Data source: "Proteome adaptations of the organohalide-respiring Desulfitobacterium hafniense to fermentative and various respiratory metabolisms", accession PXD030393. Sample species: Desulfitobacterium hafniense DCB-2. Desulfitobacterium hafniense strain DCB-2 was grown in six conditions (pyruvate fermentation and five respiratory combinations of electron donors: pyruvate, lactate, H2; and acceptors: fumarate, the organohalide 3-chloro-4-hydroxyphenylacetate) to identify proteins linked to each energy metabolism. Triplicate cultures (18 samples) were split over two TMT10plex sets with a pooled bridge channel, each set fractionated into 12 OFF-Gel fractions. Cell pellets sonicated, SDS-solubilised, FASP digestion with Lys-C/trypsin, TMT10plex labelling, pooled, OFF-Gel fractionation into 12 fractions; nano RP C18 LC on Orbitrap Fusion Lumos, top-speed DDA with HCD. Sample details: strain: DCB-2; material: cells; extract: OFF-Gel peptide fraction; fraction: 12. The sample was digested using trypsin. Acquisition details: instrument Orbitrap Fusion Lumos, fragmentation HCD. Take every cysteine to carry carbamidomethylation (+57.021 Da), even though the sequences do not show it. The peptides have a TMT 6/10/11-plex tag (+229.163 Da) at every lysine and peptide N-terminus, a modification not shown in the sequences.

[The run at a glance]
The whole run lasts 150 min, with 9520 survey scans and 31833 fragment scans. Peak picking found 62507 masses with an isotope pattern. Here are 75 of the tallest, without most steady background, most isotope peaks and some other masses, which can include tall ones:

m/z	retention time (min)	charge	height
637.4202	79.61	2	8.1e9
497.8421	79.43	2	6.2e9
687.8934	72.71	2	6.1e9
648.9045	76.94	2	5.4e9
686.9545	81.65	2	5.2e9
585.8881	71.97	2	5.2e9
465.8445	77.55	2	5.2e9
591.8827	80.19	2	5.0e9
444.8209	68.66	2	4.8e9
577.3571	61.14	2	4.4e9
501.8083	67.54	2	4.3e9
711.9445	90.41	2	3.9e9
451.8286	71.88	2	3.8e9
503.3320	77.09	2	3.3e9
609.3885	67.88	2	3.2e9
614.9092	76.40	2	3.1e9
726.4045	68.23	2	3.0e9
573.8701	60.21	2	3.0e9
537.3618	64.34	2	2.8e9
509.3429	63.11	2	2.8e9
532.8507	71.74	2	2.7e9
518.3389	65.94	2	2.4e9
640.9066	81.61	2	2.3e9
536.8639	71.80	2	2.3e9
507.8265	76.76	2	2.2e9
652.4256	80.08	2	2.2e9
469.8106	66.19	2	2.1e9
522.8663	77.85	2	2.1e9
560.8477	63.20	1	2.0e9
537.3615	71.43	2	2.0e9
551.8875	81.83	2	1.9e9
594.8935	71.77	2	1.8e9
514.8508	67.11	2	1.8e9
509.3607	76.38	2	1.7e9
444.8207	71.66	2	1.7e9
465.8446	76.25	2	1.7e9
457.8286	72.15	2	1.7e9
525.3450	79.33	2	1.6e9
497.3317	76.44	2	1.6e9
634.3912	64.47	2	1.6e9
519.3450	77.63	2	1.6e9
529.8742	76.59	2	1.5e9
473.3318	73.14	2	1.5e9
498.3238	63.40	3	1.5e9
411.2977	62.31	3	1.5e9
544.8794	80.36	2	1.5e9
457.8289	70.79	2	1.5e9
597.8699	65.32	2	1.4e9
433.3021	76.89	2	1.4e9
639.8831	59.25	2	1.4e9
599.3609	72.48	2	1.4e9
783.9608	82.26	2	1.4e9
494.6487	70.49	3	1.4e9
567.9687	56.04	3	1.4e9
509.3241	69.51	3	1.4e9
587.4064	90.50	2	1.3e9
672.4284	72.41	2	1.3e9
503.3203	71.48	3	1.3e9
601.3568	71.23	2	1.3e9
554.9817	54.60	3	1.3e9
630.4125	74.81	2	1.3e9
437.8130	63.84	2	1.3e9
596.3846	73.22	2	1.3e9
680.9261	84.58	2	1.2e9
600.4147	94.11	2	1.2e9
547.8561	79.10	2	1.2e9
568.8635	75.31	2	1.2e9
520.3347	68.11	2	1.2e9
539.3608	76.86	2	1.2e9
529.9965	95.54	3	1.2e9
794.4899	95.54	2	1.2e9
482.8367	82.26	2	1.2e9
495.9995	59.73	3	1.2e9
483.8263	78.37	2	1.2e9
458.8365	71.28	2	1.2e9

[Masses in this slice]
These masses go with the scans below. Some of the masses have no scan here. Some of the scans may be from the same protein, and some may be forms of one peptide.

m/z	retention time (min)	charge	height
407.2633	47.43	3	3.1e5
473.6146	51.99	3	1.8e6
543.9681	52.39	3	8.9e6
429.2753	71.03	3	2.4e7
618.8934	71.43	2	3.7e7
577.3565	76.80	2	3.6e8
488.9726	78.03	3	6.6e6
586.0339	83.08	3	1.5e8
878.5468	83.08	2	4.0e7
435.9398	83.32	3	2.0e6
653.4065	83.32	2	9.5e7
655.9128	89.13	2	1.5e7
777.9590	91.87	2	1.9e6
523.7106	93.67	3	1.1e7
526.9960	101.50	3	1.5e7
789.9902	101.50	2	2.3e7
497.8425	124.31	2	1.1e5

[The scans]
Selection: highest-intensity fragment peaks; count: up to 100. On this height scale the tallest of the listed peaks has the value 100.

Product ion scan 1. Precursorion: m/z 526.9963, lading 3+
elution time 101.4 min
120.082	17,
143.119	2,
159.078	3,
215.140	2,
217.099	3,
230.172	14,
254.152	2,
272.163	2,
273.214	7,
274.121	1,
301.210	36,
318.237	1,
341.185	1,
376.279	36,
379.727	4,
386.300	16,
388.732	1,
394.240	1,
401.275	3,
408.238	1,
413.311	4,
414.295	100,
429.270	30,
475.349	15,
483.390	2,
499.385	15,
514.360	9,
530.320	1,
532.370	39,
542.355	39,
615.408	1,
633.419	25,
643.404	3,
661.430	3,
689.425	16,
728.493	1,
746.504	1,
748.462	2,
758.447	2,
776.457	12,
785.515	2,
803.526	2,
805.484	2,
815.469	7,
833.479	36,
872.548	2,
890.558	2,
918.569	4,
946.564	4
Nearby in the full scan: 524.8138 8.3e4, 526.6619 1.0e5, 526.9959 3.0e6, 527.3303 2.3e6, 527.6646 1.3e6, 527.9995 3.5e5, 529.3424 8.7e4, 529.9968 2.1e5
Marked peaks: 376.279 y1; 475.349 y2; 532.370 y3; 633.419 y4; 746.504 y5; 803.526 y6; 890.558 y7; 301.210 b1; 429.270 b2; 542.355 b3; 689.425 b4; 776.457 b5; 833.479 b6; 946.564 b7; 615.408 y4-H2O; 728.493 y5-H2O; 785.515 y6-H2O; 872.548 y7-H2O; 758.447 b5-H2O; 815.469 b6-H2O; 273.214 a1; 401.275 a2; 514.360 a3; 661.430 a4; 748.462 a5; 805.484 a6; 918.569 a7; 159.078 internal TG; 215.140 internal LT; 254.152 internal GLT-H2O; 272.163 internal GLT; 120.082 Imm-F; 230.172 tag ion
Possible sequences:
* AQLFSGLTGVK [0.99]

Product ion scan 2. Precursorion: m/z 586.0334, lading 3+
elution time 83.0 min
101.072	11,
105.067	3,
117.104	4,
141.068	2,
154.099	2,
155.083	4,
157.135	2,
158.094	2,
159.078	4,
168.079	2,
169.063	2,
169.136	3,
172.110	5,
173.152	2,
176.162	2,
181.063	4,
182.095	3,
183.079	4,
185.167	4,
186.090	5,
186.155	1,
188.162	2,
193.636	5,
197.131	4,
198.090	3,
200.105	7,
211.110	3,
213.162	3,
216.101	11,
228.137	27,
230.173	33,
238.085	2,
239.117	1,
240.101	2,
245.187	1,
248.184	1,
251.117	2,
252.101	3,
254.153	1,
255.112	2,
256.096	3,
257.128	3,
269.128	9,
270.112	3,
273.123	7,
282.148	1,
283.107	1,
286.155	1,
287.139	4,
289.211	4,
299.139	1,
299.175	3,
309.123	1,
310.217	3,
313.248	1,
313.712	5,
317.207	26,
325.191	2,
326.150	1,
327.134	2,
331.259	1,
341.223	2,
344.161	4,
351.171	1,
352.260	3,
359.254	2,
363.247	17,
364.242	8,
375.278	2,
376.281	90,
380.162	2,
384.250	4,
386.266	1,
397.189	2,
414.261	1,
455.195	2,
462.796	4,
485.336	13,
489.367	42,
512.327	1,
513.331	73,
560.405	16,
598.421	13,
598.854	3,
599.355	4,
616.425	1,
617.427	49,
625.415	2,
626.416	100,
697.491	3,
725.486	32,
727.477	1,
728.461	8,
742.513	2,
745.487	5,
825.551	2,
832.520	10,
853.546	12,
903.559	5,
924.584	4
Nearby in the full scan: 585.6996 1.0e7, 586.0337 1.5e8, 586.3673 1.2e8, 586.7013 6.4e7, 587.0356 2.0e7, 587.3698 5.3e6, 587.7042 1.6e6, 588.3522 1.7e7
Marked peaks: 376.281 y1; 489.367 y2; 245.187 y2++; 560.405 y3; 617.427 y4; 745.487 y5; 832.520 y6; 903.559 y7; 317.207 b1; 414.261 b2; 513.331 b3; 626.416 b4; 725.486 b5; 853.546 b6; 924.584 b7; 359.254 y1-NH3; 728.461 y5-NH3; 289.211 a1; 386.266 a2; 485.336 a3; 598.421 a4; 697.491 a5; 825.551 a6; 141.068 internal AS-H2O; 158.094 internal QG-CO; 159.078 internal AS; 169.136 internal PV-CO; 172.110 internal QA-CO; 185.167 internal VI-CO; 186.090 internal QG; 197.131 internal PV; 198.090 internal SQ-H2O; 200.105 internal QA; 213.162 internal VI; 216.101 internal SQ; 228.137 internal VQ; 255.112 internal SQG-H2O; 257.128 internal QGA; 269.128 internal QAS-H2O; 273.123 internal SQG; 287.139 internal QAS; 299.175 internal VQA; 310.217 internal PVI; 341.223 internal IVQ; 344.161 internal ASQG; 101.072 Imm-Q; 230.173 tag ion
Possible sequences:
* SPVIVQASQGAIK [0.99]

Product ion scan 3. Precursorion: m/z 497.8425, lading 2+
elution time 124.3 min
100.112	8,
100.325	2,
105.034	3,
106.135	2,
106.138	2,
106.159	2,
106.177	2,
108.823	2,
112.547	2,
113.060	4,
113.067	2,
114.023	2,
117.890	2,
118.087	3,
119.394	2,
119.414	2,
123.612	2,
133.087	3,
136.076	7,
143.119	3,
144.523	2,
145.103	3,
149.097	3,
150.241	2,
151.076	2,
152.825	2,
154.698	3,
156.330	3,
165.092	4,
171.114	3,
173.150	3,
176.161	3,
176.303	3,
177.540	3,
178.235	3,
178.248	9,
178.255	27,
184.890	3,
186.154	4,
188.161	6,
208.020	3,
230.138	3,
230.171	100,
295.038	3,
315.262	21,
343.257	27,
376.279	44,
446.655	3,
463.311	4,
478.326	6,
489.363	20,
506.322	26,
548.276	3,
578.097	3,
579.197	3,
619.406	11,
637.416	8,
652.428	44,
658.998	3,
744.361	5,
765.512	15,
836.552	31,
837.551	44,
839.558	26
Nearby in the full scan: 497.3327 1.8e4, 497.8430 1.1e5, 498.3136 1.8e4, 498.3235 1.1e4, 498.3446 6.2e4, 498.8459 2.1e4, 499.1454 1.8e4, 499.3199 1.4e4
Marked peaks: none
Possible sequences: no peptide assigned

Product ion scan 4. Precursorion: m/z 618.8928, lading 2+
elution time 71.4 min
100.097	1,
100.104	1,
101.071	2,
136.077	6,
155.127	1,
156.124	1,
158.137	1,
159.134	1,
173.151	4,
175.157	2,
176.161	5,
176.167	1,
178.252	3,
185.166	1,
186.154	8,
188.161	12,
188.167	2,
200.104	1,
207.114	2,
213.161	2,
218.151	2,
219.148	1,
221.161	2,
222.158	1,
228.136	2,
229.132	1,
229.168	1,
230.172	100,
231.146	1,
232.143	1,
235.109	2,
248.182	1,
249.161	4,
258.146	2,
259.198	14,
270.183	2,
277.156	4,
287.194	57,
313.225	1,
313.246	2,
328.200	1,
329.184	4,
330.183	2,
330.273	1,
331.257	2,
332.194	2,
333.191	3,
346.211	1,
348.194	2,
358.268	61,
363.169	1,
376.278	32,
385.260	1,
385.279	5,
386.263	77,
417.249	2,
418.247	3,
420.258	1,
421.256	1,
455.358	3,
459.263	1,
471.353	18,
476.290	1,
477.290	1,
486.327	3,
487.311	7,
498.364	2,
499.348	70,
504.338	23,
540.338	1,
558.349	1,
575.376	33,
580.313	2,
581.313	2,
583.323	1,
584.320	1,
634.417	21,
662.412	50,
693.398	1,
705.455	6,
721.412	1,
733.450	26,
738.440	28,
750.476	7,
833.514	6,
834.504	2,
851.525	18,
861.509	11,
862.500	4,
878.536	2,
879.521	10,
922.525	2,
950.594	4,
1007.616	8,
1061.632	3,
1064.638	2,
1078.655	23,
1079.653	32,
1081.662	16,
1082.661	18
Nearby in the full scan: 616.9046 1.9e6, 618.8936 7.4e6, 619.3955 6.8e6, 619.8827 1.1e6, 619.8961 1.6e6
Marked peaks: 376.278 y1; 504.338 y2; 575.376 y3; 738.440 y4; 851.525 y5; 950.594 y6; 287.194 b1; 386.263 b2; 499.348 b3; 662.412 b4; 733.450 b5; 861.509 b6; 486.327 y2-H2O; 487.311 y2-NH3; 558.349 y3-NH3; 721.412 y4-NH3; 834.504 y5-NH3; 259.198 a1; 358.268 a2; 471.353 a3; 634.417 a4; 705.455 a5; 833.514 a6; 185.166 internal VL-CO; 200.104 internal AQ; 207.114 internal YA-CO; 213.161 internal VL; 235.109 internal YA; 249.161 internal LY-CO; 277.156 internal LY; 348.194 internal LYA; 363.169 internal YAQ; 101.071 Imm-Q; 136.077 Imm-Y; 230.172 tag ion
Possible sequences:
* GVLYAQK [0.99]

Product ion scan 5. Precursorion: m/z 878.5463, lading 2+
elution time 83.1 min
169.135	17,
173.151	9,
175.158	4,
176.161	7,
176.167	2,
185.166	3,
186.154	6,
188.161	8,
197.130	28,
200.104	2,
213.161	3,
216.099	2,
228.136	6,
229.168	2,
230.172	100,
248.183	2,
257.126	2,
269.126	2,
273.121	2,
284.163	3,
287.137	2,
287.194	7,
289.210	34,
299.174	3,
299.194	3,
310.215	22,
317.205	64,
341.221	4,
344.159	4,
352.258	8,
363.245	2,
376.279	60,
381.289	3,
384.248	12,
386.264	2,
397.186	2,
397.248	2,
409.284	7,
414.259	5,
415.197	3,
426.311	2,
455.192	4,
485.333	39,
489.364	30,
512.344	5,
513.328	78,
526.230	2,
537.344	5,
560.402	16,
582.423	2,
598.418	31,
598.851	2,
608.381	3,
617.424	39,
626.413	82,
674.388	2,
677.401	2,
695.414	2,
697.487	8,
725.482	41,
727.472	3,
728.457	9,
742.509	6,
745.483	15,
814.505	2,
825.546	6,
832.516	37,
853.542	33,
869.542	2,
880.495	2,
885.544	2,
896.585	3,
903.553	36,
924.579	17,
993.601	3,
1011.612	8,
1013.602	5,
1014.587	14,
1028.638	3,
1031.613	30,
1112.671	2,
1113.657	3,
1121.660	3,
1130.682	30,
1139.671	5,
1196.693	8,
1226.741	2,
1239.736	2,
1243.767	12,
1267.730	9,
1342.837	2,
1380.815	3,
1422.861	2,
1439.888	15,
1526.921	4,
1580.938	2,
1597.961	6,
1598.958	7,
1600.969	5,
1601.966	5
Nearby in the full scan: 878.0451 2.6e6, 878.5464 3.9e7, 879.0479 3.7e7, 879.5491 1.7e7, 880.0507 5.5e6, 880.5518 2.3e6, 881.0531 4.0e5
Same neutral mass as scan 2, in a different charge state and at about the same time. Shared peaks include scan 2's b7, y1, y2, y3, y4, y5, y6 and y7.
Marked peaks: 376.279 y1; 489.364 y2; 560.402 y3; 617.424 y4; 745.483 y5; 832.516 y6; 903.553 y7; 1031.613 y8; 1130.682 y9; 1243.767 y10; 1342.837 y11; 1439.888 y12; 317.205 b1; 414.259 b2; 513.328 b3; 626.413 b4; 725.482 b5; 853.542 b6; 924.579 b7; 1011.612 b8; 1139.671 b9; 1196.693 b10; 1267.730 b11; 1380.815 b12; 728.457 y5-NH3; 814.505 y6-H2O; 885.544 y7-H2O; 1013.602 y8-H2O; 1014.587 y8-NH3; 1112.671 y9-H2O; 1113.657 y9-NH3; 1226.741 y10-NH3; 1422.861 y12-NH3; 993.601 b8-H2O; 1121.660 b9-H2O; 289.210 a1; 386.264 a2; 485.333 a3; 598.418 a4; 697.487 a5; 825.546 a6; 896.585 a7; 1239.736 a11; 869.542 parent-H2O++; 169.135 internal PV-CO; 185.166 internal VI-CO; 197.130 internal PV; 200.104 internal QA; 213.161 internal VI; 216.099 internal SQ; 228.136 internal VQ; 257.126 internal QGA; 269.126 internal QAS-H2O; 273.121 internal SQG; 287.137 internal QAS; 299.174 internal VQA; 310.215 internal PVI; 341.221 internal IVQ; 344.159 internal ASQG; 409.284 internal PVIV; 415.197 internal QASQ; 537.344 internal PVIVQ; 608.381 internal PVIVQA; 230.172 tag ion
Possible sequences:
* SPVIVQASQGAIK [0.99]

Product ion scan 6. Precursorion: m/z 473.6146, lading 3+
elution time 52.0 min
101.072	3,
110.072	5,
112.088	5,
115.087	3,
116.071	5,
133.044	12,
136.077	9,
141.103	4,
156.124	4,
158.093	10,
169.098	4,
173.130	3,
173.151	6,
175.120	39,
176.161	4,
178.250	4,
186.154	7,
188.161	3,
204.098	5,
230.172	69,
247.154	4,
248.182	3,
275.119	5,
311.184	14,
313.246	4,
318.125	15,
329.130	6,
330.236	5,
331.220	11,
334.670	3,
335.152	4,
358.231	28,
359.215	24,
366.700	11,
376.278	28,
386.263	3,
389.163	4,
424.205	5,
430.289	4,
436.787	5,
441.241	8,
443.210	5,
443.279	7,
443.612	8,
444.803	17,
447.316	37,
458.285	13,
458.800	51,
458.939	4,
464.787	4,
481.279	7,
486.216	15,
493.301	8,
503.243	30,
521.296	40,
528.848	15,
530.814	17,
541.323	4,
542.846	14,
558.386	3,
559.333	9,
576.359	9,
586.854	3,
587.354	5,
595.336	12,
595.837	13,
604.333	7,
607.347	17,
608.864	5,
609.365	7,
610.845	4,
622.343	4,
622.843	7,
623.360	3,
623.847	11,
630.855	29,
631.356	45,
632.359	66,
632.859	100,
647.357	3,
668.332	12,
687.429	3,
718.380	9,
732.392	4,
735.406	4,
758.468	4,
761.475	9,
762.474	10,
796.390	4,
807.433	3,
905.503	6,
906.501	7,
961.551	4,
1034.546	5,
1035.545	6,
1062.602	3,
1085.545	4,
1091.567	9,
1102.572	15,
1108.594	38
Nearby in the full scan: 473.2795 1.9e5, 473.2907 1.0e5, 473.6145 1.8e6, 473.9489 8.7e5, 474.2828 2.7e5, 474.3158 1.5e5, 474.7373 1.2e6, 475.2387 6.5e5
Marked peaks: 175.120 y1; 335.152 y2; 503.243 y4; 961.551 y6; 481.279 y6++; 530.814 y7++; 359.215 b1; 458.285 b2; 559.333 b3; 458.800 b4++; 542.846 b6++; 158.093 y1-NH3; 318.125 y2-NH3; 389.163 y3-NH3; 486.216 y4-NH3; 541.323 b3-H2O; 331.220 a1; 430.289 a2; 329.130 internal PAC; 558.386 internal VTK; 112.088 Imm-R-NH3; 133.044 Imm-C(cam); 230.172 tag ion
Possible sequences:
* EVTKPACR [0.99]

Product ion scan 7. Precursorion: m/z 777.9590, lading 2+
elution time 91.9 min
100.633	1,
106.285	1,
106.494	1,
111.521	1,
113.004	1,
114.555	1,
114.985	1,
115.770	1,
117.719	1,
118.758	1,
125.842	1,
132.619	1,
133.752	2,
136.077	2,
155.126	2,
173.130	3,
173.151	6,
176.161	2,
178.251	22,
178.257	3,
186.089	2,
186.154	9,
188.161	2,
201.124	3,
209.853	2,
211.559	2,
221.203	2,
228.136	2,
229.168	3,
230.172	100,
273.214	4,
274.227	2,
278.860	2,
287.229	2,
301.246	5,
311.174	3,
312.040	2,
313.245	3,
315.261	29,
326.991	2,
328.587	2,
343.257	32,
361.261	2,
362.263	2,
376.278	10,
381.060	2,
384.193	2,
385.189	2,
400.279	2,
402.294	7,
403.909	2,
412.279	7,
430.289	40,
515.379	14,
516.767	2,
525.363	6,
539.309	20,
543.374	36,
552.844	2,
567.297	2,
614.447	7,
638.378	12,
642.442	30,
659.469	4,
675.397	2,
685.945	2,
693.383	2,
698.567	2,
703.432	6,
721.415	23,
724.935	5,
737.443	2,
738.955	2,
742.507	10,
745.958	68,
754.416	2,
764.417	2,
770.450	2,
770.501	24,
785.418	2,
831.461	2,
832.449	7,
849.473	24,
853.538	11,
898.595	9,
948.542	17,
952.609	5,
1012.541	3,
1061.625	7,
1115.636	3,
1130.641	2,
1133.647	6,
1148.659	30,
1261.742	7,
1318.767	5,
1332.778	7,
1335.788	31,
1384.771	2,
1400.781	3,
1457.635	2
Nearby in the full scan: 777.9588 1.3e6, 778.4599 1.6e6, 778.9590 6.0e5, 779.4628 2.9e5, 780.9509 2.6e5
Marked peaks: none
Possible sequences: unknown

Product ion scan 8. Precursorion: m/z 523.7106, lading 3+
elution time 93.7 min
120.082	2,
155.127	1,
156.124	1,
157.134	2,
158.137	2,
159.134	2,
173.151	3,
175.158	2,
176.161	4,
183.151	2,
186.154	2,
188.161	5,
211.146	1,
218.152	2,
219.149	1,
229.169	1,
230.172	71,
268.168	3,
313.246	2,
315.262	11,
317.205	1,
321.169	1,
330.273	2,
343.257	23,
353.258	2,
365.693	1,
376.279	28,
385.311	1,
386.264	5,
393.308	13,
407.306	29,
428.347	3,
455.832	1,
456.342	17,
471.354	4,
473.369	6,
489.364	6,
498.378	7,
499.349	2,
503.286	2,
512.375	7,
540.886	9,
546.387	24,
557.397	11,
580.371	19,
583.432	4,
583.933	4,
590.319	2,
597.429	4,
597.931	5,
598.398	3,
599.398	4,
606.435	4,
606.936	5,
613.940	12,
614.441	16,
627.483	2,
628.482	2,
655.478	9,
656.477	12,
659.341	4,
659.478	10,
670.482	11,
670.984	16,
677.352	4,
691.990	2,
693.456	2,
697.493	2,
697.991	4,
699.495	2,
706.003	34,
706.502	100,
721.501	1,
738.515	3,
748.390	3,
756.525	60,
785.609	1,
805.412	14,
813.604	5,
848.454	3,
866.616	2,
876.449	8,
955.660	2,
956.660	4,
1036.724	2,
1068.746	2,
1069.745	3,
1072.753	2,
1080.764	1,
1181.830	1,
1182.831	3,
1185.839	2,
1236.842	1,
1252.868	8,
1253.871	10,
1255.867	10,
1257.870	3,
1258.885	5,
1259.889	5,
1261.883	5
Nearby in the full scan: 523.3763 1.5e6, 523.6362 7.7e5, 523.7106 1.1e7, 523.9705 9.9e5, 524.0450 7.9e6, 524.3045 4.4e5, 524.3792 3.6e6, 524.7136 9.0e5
Marked peaks: 376.279 y1; 489.364 y2; 546.387 y3; 659.478 y4; 756.525 y5; 557.397 y6++; 613.940 y7++; 343.257 b1; 456.342 b2; 813.604 b3; 407.306 b3++; 455.832 b4++; 512.375 b5++; 1080.764 b6; 540.886 b6++; 597.429 b7++; 471.354 y2-H2O; 315.262 a1; 428.347 a2; 785.609 a3; 268.168 internal PLG; 230.172 tag ion; 597.931 b7++ isotope; 614.441 y7++ isotope
Possible sequences:
* LLKPLGIK [0.99]

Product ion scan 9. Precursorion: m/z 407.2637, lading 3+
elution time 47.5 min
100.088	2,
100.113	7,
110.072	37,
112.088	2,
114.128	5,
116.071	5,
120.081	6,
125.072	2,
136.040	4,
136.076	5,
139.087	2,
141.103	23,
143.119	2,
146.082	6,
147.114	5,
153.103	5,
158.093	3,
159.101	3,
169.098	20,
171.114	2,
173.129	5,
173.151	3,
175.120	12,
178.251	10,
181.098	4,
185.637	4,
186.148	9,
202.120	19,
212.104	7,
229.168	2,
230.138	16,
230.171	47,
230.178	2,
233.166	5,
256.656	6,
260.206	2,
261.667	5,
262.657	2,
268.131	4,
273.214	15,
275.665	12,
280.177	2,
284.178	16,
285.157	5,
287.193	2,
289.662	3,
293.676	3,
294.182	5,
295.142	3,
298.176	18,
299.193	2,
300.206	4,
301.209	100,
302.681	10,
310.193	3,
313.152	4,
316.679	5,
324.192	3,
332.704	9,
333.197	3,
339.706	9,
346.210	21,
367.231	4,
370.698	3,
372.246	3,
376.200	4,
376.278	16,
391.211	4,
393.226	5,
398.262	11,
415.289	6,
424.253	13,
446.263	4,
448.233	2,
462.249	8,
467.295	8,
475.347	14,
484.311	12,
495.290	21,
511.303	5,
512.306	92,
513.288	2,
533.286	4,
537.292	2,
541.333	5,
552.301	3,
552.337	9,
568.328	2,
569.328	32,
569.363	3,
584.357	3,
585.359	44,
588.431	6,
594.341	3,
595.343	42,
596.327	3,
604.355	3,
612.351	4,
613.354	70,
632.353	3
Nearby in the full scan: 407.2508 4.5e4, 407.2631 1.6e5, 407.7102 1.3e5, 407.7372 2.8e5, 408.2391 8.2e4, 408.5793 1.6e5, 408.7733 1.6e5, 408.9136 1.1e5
Marked peaks: 376.278 y1; 475.347 y2; 588.431 y3; 367.231 b1; 424.253 b2; 495.290 b3; 632.353 b4; 316.679 b4++; 467.295 a3; 604.355 a4; 110.072 Imm-H; 230.171 tag ion
Possible sequences:
* HGAHLVK [0.90]

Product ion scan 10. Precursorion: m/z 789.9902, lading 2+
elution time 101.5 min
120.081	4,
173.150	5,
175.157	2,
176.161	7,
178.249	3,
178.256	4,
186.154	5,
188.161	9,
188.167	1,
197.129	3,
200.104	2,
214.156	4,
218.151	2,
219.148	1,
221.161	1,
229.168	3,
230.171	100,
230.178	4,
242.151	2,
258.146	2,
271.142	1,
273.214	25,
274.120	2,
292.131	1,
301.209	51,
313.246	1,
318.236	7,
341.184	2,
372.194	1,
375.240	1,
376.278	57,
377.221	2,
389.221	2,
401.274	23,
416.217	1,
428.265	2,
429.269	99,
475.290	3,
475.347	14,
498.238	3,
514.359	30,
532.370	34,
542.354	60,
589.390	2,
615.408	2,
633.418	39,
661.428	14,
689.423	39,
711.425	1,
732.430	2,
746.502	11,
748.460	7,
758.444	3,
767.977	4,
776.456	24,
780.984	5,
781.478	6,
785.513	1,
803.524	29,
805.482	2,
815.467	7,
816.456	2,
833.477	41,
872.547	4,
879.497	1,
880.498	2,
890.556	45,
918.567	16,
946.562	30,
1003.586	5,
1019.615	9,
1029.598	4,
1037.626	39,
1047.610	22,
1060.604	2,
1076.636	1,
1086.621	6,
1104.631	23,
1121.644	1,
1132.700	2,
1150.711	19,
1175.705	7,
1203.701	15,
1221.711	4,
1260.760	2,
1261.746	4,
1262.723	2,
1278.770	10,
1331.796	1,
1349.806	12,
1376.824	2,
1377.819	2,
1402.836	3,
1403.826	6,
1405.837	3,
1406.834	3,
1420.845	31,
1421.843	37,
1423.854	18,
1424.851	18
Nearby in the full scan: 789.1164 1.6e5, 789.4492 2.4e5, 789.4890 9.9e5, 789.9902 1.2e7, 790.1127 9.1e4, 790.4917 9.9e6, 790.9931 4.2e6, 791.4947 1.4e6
The same neutral mass as scan 1, in a different charge state and at about the same time. Shared peaks include that scan's b7, y1, y2, y3, y4, y5, y6 and y7.
Marked peaks: 376.278 y1; 475.347 y2; 532.370 y3; 633.418 y4; 746.502 y5; 803.524 y6; 890.556 y7; 1037.626 y8; 1150.711 y9; 1278.770 y10; 301.209 b1; 429.269 b2; 542.354 b3; 689.423 b4; 776.456 b5; 833.477 b6; 946.562 b7; 1047.610 b8; 1104.631 b9; 1203.701 b10; 615.408 y4-H2O; 785.513 y6-H2O; 872.547 y7-H2O; 1019.615 y8-H2O; 1132.700 y9-H2O; 1260.760 y10-H2O; 1261.746 y10-NH3; 758.444 b5-H2O; 815.467 b6-H2O; 816.456 b6-NH3; 1029.598 b8-H2O; 1086.621 b9-H2O; 273.214 a1; 401.274 a2; 514.359 a3; 661.428 a4; 748.460 a5; 805.482 a6; 918.567 a7; 1076.636 a9; 1175.705 a10; 780.984 parent-H2O++; 781.478 parent-NH3++; 214.156 internal QL-CO; 242.151 internal QL; 258.146 internal SGL; 274.120 internal FSG-H2O; 292.131 internal FSG; 389.221 internal QLF; 120.081 Imm-F; 230.171 tag ion
Possible sequences:
* AQLFSGLTGVK [0.99]

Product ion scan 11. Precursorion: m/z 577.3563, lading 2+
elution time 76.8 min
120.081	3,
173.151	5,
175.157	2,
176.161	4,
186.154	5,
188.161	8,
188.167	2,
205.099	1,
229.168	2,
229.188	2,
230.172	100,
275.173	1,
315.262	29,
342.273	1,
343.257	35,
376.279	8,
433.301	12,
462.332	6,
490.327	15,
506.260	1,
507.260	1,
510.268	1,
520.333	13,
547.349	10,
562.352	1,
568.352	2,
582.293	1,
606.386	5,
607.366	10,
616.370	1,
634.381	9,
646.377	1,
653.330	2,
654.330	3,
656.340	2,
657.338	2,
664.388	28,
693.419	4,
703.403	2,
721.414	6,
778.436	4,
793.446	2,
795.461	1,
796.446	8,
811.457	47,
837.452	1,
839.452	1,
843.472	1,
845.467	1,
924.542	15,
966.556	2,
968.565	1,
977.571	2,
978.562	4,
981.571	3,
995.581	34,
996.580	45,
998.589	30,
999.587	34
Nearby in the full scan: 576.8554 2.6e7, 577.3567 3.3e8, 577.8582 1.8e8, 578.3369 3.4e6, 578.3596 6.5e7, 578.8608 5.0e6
Marked peaks: 376.279 y1; 433.301 y2; 520.333 y3; 607.366 y4; 664.388 y5; 811.457 y6; 343.257 b1; 490.327 b2; 547.349 b3; 634.381 b4; 721.414 b5; 778.436 b6; 646.377 y5-H2O; 793.446 y6-H2O; 616.370 b4-H2O; 703.403 b5-H2O; 315.262 a1; 462.332 a2; 606.386 a4; 693.419 a5; 568.352 parent-H2O++; 205.099 internal FG; 120.081 Imm-F; 230.172 tag ion
Possible sequences:
* LFGSSGK [0.99]

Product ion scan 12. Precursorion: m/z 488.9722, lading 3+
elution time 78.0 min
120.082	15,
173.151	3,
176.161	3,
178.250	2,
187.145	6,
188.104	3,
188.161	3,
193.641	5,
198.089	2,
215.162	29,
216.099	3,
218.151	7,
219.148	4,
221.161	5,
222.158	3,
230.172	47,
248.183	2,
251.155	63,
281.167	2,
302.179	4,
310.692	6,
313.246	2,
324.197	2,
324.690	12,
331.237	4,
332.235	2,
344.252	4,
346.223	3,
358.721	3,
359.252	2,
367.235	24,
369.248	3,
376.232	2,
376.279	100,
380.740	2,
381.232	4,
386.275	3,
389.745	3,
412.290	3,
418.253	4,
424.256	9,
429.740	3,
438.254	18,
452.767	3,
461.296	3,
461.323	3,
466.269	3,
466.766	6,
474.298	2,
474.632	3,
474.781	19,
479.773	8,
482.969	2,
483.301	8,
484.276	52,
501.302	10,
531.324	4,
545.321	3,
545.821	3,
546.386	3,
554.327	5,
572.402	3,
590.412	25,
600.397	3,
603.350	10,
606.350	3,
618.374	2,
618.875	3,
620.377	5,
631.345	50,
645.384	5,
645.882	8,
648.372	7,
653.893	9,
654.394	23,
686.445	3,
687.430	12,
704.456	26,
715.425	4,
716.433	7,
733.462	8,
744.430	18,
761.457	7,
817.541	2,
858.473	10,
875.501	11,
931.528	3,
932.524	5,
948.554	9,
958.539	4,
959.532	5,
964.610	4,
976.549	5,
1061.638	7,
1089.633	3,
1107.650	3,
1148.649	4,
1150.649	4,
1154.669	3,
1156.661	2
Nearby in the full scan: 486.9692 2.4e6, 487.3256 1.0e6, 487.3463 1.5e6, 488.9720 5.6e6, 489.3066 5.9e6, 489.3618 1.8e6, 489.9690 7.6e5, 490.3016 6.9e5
Marked peaks: 376.279 y1; 590.412 y3; 704.456 y4; 817.541 y5; 964.610 y6; 386.275 b1; 193.641 b1++; 501.302 b2; 251.155 b2++; 648.372 b3; 324.690 b3++; 761.457 b4; 381.232 b4++; 875.501 b5; 438.254 b5++; 976.549 b6; 1089.633 b7; 545.321 b7++; 359.252 y1-NH3; 572.402 y3-H2O; 686.445 y4-H2O; 687.430 y4-NH3; 474.298 y6-NH3++; 1061.638 y7-H2O; 484.276 b2-NH3; 631.345 b3-NH3; 744.430 b4-NH3; 858.473 b5-NH3; 429.740 b5-NH3++; 958.539 b6-H2O; 959.532 b6-NH3; 479.773 b6-H2O++; 620.377 a3; 733.462 a4; 948.554 a6; 482.969 parent-H2O+++; 483.301 parent-NH3+++; 188.104 internal NT-CO; 198.089 internal NT-H2O; 216.099 internal NT; 120.082 Imm-F; 230.172 tag ion; 545.821 b7++ isotope
Possible sequences:
* RDFINTLK [0.99]

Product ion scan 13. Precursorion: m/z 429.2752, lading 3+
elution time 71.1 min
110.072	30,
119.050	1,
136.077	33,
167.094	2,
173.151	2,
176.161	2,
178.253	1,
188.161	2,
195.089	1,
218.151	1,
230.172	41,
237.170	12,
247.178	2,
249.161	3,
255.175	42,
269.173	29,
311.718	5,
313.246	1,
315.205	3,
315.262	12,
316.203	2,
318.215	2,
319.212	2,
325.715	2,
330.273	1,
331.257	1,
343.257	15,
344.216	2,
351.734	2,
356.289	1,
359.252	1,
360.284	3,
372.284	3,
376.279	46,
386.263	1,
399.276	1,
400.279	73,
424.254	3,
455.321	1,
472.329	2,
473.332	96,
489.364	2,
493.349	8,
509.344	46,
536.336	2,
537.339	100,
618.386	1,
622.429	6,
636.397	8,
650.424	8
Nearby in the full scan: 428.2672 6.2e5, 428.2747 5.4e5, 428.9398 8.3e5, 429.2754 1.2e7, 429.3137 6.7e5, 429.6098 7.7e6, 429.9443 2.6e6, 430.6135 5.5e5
Marked peaks: 376.279 y1; 473.332 y2; 237.170 y2++; 636.397 y3; 343.257 b1; 400.279 b2; 537.339 b3; 269.173 b3++; 650.424 b4; 325.715 b4++; 359.252 y1-NH3; 455.321 y2-H2O; 618.386 y3-H2O; 315.262 a1; 372.284 a2; 509.344 a3; 622.429 a4; 167.094 internal GH-CO; 195.089 internal GH; 110.072 Imm-H; 136.077 Imm-Y; 230.172 tag ion
Possible sequences:
* IGHLYPK [0.99]

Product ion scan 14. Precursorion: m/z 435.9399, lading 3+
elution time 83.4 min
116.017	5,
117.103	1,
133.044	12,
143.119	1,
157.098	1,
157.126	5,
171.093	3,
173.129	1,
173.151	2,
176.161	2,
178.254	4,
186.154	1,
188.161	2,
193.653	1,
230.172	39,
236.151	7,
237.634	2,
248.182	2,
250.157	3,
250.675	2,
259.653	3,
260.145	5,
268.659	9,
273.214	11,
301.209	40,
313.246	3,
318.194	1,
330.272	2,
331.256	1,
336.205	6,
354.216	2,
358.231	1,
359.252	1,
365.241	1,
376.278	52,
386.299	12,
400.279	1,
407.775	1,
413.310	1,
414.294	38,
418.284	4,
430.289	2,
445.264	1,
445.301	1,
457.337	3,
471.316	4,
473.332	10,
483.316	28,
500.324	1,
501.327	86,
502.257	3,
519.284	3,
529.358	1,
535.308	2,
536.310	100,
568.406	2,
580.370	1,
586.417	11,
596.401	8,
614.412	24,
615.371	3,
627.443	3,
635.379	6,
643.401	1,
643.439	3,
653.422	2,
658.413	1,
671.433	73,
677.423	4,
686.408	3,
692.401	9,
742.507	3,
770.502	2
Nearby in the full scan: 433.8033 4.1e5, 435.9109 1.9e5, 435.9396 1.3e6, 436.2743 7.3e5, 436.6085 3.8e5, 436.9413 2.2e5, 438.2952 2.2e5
Marked peaks: 376.278 y1; 536.310 y2; 268.659 y2++; 635.379 y3; 318.194 y3++; 692.401 y4; 301.209 b1; 414.294 b2; 501.327 b3; 614.412 b4; 671.433 b5; 770.502 b6; 359.252 y1-NH3; 519.284 y2-NH3; 260.145 y2-NH3++; 483.316 b3-H2O; 596.401 b4-H2O; 653.422 b5-H2O; 273.214 a1; 386.299 a2; 473.332 a3; 586.417 a4; 643.439 a5; 742.507 a6; 157.098 internal GV; 133.044 Imm-C(cam); 230.172 tag ion
Possible sequences:
* AISLGVCK [0.99]

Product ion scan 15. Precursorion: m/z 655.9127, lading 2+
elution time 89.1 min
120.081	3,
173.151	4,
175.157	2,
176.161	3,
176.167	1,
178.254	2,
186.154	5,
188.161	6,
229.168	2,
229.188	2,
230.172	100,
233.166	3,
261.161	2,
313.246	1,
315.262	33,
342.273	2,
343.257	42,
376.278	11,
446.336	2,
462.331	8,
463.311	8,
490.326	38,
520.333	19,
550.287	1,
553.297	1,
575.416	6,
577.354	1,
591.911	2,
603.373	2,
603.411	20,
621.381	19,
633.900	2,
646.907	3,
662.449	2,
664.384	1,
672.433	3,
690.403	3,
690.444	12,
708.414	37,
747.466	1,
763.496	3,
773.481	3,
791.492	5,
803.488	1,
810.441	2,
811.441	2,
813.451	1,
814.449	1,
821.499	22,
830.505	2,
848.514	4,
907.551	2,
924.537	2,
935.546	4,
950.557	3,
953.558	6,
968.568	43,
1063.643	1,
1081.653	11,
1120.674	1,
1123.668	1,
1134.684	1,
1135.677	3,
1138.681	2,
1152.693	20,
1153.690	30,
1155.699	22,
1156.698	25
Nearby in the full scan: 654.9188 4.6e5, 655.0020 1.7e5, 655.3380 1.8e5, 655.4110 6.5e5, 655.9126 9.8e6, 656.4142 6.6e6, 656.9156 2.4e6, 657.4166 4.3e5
Marked peaks: 376.278 y1; 463.311 y2; 520.333 y3; 621.381 y4; 708.414 y5; 821.499 y6; 968.568 y7; 343.257 b1; 490.326 b2; 603.411 b3; 690.444 b4; 791.492 b5; 848.514 b6; 935.546 b7; 603.373 y4-H2O; 690.403 y5-H2O; 803.488 y6-H2O; 950.557 y7-H2O; 672.433 b4-H2O; 773.481 b5-H2O; 830.505 b6-H2O; 315.262 a1; 462.331 a2; 575.416 a3; 662.449 a4; 763.496 a5; 907.551 a7; 646.907 parent-H2O++; 233.166 internal FL-CO; 261.161 internal FL; 120.081 Imm-F; 230.172 tag ion
Possible sequences:
* IFLSTGSK [0.99]

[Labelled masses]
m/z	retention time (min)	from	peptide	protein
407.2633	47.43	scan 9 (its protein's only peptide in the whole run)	HGAHLVK	4Fe-4S ferredoxin iron-sulfur binding domain protein (B8FTE2) (rests on one peptide)
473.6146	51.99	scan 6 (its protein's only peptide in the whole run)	EVTKPACR	Type I phosphodiesterase/nucleotide pyrophosphatase (B8G0G8) (rests on one peptide)
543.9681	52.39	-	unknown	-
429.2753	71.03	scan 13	IGHLYPK	DUF1156 domain-containing protein (B8FV57)
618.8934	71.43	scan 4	GVLYAQK	DUF1156 domain-containing protein (B8FV57)
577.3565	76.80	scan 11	LFGSSGK	Fructose-1,6-bisphosphate aldolase, class II (B8FZ82)
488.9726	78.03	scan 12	RDFINTLK	DUF1156 domain-containing protein (B8FV57)
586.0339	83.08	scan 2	SPVIVQASQGAIK	Fructose-1,6-bisphosphate aldolase, class II (B8FZ82)
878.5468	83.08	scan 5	SPVIVQASQGAIK	Fructose-1,6-bisphosphate aldolase, class II (B8FZ82)
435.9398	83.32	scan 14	AISLGVCK	Fructose-1,6-bisphosphate aldolase, class II (B8FZ82)
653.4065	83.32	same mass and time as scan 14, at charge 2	AISLGVCK	Fructose-1,6-bisphosphate aldolase, class II (B8FZ82)
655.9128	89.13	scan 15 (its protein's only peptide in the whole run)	IFLSTGSK	Precorrin-6x reductase (B8G239) (rests on one peptide)
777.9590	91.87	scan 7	unknown	-
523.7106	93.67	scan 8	LLKPLGIK	recR
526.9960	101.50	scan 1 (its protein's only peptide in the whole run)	AQLFSGLTGVK	murE (rests on one peptide)
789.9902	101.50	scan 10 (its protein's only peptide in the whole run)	AQLFSGLTGVK	murE (rests on one peptide)
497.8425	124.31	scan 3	unknown	-

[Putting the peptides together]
- Scans 2, 5, 11 and 14: 3 peptides of Fructose-1,6-bisphosphate aldolase, class II (Dhaf_4839, B8FZ82). These scans cover residues 43-55, 221-228 and 277-283 of its 284 residues.
- Scans 4, 12 and 13: 3 peptides of DUF1156 domain-containing protein (Dhaf_0638, B8FV57). These scans cover residues 206-212, 670-677 and 789-795 of its 906 residues.